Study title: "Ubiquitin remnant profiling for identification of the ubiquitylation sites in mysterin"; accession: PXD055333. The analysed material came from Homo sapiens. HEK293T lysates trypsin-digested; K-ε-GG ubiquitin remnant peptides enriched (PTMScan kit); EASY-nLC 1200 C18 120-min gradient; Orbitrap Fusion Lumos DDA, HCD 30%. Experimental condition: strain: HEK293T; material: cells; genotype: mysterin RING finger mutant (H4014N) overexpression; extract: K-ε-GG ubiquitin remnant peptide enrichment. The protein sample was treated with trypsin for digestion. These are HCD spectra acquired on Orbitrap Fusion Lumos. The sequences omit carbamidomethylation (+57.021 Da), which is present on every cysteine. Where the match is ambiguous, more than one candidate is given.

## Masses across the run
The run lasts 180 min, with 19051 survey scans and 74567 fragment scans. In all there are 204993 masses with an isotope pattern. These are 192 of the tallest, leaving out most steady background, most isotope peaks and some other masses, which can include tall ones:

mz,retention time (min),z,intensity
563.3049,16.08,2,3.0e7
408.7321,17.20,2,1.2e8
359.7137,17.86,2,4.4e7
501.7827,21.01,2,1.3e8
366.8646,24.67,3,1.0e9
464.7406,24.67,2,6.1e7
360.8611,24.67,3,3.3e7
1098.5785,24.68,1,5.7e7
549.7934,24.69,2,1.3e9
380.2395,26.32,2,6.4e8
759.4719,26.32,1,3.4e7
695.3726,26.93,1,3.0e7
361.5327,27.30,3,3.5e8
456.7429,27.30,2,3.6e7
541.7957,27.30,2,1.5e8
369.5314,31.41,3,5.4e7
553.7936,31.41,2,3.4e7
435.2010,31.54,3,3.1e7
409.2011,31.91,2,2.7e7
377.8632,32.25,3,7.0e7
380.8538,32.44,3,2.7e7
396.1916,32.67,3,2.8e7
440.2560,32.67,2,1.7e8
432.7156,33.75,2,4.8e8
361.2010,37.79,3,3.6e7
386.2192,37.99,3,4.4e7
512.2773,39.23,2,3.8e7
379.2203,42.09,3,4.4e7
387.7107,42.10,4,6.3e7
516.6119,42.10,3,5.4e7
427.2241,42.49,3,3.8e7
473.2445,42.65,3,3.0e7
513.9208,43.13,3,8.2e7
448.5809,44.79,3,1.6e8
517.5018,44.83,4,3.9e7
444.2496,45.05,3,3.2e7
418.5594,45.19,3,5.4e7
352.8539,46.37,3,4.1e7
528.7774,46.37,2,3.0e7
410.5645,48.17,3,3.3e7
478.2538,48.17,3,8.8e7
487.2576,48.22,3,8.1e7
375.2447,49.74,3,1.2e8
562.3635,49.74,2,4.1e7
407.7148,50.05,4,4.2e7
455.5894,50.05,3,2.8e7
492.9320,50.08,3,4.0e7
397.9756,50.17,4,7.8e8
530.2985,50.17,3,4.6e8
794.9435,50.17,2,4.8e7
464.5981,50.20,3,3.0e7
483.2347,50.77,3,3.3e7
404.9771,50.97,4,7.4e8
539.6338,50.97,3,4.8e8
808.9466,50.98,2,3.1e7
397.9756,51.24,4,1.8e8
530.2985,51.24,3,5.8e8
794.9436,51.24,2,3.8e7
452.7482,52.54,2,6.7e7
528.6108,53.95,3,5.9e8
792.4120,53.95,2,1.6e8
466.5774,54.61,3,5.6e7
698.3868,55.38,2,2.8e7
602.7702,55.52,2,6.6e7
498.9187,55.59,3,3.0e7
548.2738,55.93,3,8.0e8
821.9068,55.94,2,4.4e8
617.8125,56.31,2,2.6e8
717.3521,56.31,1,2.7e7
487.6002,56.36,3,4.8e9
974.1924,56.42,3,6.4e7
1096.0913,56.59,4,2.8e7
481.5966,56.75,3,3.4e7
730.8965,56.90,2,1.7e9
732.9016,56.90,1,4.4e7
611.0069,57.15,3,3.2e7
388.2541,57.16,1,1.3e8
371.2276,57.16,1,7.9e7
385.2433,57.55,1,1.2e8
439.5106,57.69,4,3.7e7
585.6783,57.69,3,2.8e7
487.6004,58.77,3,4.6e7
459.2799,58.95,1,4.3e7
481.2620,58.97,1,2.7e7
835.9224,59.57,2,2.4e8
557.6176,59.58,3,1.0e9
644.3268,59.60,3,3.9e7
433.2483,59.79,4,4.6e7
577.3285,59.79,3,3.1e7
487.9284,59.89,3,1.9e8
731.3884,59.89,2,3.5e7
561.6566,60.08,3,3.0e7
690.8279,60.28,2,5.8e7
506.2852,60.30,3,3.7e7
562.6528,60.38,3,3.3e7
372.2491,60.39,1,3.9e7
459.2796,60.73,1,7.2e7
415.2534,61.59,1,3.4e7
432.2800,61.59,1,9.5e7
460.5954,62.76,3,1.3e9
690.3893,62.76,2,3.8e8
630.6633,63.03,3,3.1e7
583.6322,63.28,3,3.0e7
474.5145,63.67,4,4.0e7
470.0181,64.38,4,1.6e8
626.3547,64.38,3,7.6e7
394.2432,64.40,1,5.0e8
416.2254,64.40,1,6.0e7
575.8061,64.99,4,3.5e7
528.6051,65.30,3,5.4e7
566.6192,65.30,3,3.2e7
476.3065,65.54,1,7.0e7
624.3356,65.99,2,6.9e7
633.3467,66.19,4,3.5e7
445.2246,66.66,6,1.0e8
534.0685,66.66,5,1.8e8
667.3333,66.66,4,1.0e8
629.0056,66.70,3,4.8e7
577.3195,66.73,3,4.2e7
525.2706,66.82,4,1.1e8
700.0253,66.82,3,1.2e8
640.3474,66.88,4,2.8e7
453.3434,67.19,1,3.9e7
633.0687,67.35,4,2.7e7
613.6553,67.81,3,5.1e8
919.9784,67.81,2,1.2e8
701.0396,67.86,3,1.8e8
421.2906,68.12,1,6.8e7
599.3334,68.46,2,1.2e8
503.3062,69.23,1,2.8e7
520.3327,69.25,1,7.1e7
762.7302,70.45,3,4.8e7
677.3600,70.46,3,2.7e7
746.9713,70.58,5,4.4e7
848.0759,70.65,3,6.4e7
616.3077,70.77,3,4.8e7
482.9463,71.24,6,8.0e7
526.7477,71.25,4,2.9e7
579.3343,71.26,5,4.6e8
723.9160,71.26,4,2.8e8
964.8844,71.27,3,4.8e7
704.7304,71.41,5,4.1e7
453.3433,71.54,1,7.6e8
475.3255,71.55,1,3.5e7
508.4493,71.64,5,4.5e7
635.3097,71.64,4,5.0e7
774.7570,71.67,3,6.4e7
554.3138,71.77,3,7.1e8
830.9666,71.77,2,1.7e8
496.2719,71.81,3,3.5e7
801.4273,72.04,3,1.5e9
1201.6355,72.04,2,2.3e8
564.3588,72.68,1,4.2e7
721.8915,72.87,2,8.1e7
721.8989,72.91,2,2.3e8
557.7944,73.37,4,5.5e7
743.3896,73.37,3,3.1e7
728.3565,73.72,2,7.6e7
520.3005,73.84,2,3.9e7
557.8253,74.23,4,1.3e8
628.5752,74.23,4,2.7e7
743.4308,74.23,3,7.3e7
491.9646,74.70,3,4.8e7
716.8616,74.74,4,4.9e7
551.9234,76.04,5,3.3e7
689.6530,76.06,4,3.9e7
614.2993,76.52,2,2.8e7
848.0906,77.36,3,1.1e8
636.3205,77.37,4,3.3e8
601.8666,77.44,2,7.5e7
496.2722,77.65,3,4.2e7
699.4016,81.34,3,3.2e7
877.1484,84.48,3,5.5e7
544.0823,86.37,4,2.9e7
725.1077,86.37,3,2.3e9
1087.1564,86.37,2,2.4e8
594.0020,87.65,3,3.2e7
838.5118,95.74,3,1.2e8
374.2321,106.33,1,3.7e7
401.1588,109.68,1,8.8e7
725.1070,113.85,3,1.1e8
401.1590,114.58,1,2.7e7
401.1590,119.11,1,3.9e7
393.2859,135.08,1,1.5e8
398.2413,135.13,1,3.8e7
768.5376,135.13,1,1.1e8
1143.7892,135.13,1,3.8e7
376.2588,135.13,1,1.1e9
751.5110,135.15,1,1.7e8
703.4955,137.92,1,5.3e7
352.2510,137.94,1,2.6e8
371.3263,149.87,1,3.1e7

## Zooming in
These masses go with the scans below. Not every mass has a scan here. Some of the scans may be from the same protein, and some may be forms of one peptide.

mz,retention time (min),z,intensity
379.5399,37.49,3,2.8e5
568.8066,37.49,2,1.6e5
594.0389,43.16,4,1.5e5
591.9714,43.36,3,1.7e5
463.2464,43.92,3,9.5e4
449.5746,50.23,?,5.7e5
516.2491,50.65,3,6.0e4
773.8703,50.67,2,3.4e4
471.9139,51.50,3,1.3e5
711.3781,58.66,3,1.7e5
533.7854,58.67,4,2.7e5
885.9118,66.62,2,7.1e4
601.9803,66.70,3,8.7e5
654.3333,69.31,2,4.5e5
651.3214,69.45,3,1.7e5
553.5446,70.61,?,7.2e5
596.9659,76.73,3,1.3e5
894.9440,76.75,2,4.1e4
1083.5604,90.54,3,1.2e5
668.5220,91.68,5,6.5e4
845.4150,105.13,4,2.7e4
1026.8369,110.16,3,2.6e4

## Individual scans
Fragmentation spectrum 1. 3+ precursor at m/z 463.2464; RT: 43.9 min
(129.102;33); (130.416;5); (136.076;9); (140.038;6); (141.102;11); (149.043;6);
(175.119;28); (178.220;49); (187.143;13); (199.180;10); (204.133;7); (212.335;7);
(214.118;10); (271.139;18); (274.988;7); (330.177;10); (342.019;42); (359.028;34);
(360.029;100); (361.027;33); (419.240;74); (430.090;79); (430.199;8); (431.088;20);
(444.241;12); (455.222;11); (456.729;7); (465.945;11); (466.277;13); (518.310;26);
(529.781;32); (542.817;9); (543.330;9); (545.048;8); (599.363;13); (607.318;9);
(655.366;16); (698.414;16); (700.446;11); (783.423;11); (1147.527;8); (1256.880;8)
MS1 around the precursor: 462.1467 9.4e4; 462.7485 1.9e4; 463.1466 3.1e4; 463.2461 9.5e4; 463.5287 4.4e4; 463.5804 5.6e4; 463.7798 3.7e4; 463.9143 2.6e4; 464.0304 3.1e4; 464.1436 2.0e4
What each peak is:
419.240  y3
529.781  y8²⁺
175.119  y1
518.310  y4
655.366  y5
783.423  y6
330.177  b2
607.318  b9²⁺
Suggested sequence: SK(+114.04)FQQHVPFR - near certain

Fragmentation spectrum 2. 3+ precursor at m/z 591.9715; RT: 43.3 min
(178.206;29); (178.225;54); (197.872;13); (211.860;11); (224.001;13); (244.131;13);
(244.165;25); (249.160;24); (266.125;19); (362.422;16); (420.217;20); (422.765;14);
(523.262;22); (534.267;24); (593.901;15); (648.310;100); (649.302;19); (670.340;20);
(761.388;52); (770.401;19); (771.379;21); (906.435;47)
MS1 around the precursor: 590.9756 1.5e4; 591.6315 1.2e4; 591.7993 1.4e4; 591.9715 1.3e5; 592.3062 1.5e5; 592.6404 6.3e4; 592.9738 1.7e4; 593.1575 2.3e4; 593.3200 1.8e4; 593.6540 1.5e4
What each peak is:
648.310  y6
761.388  y7
534.267  y5
523.262  b5
771.379  b7
670.340  b6
420.217  y4
266.125  b2
Suggested sequence: HQSVAFTK(+114.04)LNNASSR - near certain

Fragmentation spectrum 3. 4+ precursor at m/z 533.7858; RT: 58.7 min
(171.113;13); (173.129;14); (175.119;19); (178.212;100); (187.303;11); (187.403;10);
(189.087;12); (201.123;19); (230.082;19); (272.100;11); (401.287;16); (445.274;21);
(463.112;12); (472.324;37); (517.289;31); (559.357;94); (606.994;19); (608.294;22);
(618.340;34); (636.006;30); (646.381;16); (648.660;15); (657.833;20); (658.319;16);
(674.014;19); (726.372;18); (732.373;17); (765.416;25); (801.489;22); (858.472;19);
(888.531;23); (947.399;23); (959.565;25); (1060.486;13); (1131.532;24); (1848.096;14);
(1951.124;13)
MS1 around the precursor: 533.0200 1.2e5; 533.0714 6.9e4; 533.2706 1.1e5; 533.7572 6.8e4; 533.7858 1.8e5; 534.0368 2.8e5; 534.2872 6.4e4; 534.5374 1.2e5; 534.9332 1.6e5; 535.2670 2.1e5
What each peak is:
559.357  y5
472.324  y4
959.565  y8
888.531  y7
801.489  y6
858.472  y14²⁺
201.123  b2
175.119  y1
401.287  y3
173.129  a2
1060.486  b9
Suggested sequence: LSSEQEKEEIASK(+114.04)SALLR - near certain

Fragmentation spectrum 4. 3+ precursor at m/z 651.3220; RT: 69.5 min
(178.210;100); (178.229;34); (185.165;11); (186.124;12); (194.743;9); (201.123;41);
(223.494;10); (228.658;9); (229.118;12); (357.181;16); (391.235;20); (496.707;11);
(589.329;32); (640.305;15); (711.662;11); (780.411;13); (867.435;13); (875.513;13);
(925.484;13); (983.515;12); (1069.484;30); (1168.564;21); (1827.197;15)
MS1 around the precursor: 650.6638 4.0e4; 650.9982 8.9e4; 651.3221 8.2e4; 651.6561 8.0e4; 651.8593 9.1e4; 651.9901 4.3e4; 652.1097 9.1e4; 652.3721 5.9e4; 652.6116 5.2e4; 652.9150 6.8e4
What each peak is:
201.123  a2
1069.484  y8
1168.564  y9
357.181  b3
640.305  y10-NH3²⁺
780.411  y5
867.435  y6
229.118  b2
Suggested sequence: DLQWIQVSDSK(+114.04)EAYR - very likely

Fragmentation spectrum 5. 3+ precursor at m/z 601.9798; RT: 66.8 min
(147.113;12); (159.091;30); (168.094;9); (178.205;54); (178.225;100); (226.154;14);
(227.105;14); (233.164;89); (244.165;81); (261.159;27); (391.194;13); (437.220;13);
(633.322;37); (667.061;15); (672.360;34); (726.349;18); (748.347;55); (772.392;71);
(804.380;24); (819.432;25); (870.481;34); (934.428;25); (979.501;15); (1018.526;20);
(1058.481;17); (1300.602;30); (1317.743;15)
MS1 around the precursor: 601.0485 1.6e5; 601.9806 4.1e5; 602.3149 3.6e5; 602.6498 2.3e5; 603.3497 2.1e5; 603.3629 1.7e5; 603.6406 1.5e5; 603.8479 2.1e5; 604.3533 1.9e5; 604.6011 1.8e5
What each peak is:
233.164  a2
244.165  y2
772.392  y13²⁺
672.360  y6
261.159  b2
819.432  y7
1018.526  y9
226.154  y2-H2O
227.105  internal PE
147.113  y1
Suggested sequence: IFPEGK(+114.04)AQFADIEPK - very likely

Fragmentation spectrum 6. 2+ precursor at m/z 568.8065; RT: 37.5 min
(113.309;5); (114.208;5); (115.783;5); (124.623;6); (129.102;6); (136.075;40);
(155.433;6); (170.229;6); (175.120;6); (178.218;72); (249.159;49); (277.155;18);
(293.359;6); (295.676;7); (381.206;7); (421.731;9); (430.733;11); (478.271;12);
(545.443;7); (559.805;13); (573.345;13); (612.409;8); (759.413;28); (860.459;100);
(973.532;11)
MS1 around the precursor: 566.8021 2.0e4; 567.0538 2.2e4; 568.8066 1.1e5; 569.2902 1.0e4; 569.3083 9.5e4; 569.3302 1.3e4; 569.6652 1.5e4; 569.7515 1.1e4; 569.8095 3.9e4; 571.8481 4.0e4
What each peak is:
860.459  y7
249.159  a2
136.075  imm. Y
759.413  y6
277.155  b2
559.805  precursor-H2O²⁺
573.345  y4
478.271  y8-H2O²⁺
973.532  y8
430.733  y7²⁺
421.731  y7-H2O²⁺
175.120  y1
Suggested sequence: YLTGEK(+114.04)GVR - near certain

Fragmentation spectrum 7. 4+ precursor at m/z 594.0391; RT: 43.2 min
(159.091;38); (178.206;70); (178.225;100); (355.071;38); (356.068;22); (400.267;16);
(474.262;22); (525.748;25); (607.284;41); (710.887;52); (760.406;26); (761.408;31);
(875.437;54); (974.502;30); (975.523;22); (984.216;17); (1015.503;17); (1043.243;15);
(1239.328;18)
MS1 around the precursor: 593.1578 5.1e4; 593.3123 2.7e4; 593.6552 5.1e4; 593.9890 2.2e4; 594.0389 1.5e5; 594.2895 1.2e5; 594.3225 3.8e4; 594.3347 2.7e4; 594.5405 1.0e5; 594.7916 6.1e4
What each peak is:
875.437  y6
607.284  b13²⁺
159.091  imm. W
974.502  y7
760.406  y5
525.748  b12²⁺
Suggested sequence: HKEPGSGSGGGVYWVDSQQK(+114.04)R - very likely

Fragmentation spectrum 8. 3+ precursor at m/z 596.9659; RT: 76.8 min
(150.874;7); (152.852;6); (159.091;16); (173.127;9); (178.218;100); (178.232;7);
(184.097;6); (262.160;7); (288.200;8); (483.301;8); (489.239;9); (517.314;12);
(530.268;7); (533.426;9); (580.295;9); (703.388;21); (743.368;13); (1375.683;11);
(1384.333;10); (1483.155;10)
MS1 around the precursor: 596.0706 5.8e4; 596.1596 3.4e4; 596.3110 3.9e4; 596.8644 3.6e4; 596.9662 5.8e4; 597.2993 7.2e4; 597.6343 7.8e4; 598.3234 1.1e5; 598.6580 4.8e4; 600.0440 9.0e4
What each peak is:
703.388  y5
159.091  imm. W
743.368  y10-H2O²⁺
517.314  y4
1375.683  y9
288.200  y2
530.268  internal K(+114.04)WT
Suggested sequence: VWQWDEK(+114.04)WTQLR - very likely

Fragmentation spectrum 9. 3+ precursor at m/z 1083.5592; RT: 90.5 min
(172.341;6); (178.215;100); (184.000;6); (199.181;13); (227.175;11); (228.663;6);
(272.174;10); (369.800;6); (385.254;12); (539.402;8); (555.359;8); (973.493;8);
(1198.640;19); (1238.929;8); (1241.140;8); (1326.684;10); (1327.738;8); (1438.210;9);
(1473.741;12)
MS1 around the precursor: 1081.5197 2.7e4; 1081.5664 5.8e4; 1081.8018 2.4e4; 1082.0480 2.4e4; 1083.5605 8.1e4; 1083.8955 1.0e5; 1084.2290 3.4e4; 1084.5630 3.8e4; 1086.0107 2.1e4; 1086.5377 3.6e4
What each peak is:
1198.640  y11
199.181  a2
385.254  y3
1473.741  y13
227.175  b2
1326.684  y12
272.174  y2
555.359  y5
Suggested sequence: LIFTYGLTNSGK(+114.04)TYTFQGTEENIGILPR isolated at M+1 - very likely

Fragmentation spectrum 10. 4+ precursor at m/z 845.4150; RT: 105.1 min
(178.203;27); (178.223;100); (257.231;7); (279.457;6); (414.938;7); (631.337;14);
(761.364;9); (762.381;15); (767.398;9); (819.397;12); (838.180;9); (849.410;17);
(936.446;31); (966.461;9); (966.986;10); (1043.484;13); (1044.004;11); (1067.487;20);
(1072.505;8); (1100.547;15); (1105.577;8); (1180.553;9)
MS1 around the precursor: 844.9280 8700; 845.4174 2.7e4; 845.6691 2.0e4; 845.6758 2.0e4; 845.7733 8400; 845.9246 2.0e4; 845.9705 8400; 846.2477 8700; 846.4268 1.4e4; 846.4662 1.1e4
What each peak is:
936.446  y8
1067.487  y9
849.410  y7
762.381  y6
631.337  y5
1043.484  b18²⁺
1180.553  y10
Suggested sequence: GDKITWIEGK(+114.04)EPGCETIGLLMSSMDDLIR - toss-up; or GDK(+114.04)ITWIEGKEPGCETIGLLMSSMDDLIR - toss-up
Localization is not certain.

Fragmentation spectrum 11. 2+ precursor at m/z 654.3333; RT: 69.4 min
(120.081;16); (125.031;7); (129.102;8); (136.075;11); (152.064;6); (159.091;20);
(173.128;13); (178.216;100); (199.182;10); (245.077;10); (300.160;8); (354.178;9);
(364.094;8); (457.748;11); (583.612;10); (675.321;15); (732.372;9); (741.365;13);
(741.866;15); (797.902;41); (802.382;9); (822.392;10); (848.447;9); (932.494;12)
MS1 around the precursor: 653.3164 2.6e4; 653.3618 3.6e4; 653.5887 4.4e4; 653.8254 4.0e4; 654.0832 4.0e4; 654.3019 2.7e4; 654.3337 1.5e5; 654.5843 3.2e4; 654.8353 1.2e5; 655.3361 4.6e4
What each peak is:
120.081  imm. F
932.494  y7
732.372  b5
129.102  y1-H2O
Suggested sequence: VFENK(+114.04)VNSEK - toss-up

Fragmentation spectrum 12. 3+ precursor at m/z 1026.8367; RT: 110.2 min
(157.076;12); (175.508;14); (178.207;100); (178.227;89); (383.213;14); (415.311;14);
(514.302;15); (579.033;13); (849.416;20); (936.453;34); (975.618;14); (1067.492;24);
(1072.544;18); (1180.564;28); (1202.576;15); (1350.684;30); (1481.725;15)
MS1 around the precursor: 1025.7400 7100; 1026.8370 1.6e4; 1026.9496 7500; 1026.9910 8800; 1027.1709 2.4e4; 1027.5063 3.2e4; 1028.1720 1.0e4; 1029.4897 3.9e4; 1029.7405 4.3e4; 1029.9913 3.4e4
What each peak is:
936.453  y8
1350.684  y12
1180.564  y10
1067.492  y9
849.416  y7
514.302  b4
383.213  b3-H2O
Suggested sequence: ITWIEGK(+114.04)EPGCETIGLLMSSMDDLIR - toss-up

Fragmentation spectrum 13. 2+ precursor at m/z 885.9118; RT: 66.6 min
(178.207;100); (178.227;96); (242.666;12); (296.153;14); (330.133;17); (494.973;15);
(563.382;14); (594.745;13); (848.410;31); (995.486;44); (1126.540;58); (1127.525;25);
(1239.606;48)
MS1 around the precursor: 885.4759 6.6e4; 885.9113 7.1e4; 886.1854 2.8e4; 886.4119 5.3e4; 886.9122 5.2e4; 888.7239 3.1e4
What each peak is:
1126.540  y8
1239.606  y9
995.486  y7
848.410  y6
330.133  b3
Suggested sequence: VDDAMLMFDK(+114.04)TTNR - very likely

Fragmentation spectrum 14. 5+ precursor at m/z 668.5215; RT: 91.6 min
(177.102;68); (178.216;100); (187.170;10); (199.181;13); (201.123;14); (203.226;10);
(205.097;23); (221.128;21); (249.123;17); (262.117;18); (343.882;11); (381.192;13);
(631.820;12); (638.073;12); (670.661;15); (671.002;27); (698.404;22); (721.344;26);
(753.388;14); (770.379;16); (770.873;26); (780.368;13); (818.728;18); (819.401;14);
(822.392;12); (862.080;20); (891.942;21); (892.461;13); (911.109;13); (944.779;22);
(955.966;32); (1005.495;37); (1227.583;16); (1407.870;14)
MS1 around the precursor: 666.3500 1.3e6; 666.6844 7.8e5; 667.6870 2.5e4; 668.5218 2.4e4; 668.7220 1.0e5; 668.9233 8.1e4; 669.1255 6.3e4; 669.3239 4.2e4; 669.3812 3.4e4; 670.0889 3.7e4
What each peak is:
177.102  a2
1005.495  y15²⁺
955.966  y14²⁺
205.097  b2
262.117  b3
818.728  y19³⁺
1227.583  y19²⁺
770.379  y12²⁺
670.661  y15³⁺
631.820  y10-H2O²⁺
Suggested sequence: GFGFVTFESEDIVEK(+114.04)VCEIHFHEINNK - toss-up; or GFGFVTFESEDIVEKVCEIHFHEINNK(+114.04) - long shot
Localization is not certain.

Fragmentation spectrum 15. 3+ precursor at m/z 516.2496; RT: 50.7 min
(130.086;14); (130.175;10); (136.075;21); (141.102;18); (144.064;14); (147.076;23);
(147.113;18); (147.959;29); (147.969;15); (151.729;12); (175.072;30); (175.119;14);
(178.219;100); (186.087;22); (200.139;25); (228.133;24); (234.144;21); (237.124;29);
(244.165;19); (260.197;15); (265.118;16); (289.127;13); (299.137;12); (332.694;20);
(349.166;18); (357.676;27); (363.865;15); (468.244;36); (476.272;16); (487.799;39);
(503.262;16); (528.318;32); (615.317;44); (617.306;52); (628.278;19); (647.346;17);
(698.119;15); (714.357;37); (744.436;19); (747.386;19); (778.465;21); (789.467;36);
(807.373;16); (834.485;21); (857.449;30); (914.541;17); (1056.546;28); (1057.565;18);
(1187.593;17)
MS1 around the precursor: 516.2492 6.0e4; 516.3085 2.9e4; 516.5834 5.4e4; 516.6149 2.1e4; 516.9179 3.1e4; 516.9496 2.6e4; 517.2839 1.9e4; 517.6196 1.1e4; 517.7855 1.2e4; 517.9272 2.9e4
What each peak is:
615.317  y5
468.244  y4
857.449  y6
175.072  b2
1056.546  y8
147.076  a2
234.144  y2
147.113  y1
1187.593  y9
130.086  y1-NH3
Suggested sequence: SSGQMAQK(+114.04)FSFSK - near certain

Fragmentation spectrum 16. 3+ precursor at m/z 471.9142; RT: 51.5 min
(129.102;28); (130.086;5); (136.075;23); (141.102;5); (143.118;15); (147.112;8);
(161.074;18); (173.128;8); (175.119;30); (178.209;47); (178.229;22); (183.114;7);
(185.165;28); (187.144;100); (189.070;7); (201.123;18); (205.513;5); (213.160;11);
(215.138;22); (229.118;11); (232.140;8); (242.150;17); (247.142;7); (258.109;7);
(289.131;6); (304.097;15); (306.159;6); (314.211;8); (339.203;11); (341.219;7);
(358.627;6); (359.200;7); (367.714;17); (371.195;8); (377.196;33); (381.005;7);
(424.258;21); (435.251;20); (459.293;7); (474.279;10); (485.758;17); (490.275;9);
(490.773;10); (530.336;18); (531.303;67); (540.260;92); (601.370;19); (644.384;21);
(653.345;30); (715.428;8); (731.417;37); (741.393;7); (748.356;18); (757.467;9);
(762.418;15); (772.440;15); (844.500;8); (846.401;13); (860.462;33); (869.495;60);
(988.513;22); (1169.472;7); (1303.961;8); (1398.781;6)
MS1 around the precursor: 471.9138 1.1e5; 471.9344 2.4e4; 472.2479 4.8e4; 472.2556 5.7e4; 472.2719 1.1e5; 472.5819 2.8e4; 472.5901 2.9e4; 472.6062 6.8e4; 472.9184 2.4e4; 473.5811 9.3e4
What each peak is:
869.495  y7
175.119  y1
435.251  y7²⁺
601.370  y4
530.336  y3
161.074  a2
772.440  y6
304.097  b3
490.773  y8-NH3²⁺
715.428  y5
189.070  b2
Suggested sequence: GMDLQPGNALK(+114.04)R - near certain

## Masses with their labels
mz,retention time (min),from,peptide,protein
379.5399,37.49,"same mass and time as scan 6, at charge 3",YLTGEK(+114.04)GVR,EGLN1
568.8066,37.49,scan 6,YLTGEK(+114.04)GVR,EGLN1
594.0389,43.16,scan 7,HKEPGSGSGGGVYWVDSQQK(+114.04)R,EXOSC3
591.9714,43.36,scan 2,HQSVAFTK(+114.04)LNNASSR,KIF20B
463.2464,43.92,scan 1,SK(+114.04)FQQHVPFR,KIF20B
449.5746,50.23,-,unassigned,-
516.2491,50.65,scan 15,SSGQMAQK(+114.04)FSFSK,KIF20B
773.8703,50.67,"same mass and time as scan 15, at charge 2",SSGQMAQK(+114.04)FSFSK,KIF20B
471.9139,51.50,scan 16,GMDLQPGNALK(+114.04)R,LRRC47
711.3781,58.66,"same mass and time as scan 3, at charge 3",LSSEQEKEEIASK(+114.04)SALLR,KIF20B
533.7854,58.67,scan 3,LSSEQEKEEIASK(+114.04)SALLR,KIF20B
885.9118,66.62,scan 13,VDDAMLMFDK(+114.04)TTNR,MSI1
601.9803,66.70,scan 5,IFPEGK(+114.04)AQFADIEPK,EGLN1
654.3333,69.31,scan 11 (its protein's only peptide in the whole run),VFENK(+114.04)VNSEK (uncertain),"PTPN20, if the peptide is right (rests on one peptide)"
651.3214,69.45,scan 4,DLQWIQVSDSK(+114.04)EAYR,KIF20B
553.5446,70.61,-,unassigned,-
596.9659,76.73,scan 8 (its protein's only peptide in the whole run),VWQWDEK(+114.04)WTQLR,SUPT6H (rests on one peptide)
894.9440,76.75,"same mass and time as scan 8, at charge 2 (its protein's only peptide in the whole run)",VWQWDEK(+114.04)WTQLR,SUPT6H (rests on one peptide)
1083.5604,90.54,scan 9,LIFTYGLTNSGK(+114.04)TYTFQGTEENIGILPR isolated at M+1,KIF20B
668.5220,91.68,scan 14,GFGFVTFESEDIVEK(+114.04)VCEIHFHEINNK (only a guess),"MSI1, if the peptide is right"
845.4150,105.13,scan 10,GDKITWIEGK(+114.04)EPGCETIGLLMSSMDDLIR (site uncertain),EGLN1
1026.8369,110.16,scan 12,ITWIEGK(+114.04)EPGCETIGLLMSSMDDLIR (uncertain),"EGLN1, if the peptide is right"

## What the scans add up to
- Scans 1, 2, 3, 4, 9 and 15: 6 peptides of Kinesin-like protein KIF20B (KIF20B, Q96Q89). These scans cover residues 105-117, 147-174, 204-221, 314-328, 336-350 and 423-432 of its 1820 residues.
- Scans 5, 6 and 10: 3 peptides of Egl nine homolog 1 (EGLN1, Q9GZT9). These scans cover residues 253-281, 345-359 and 403-411 of its 426 residues. Scan 12 may belong here too.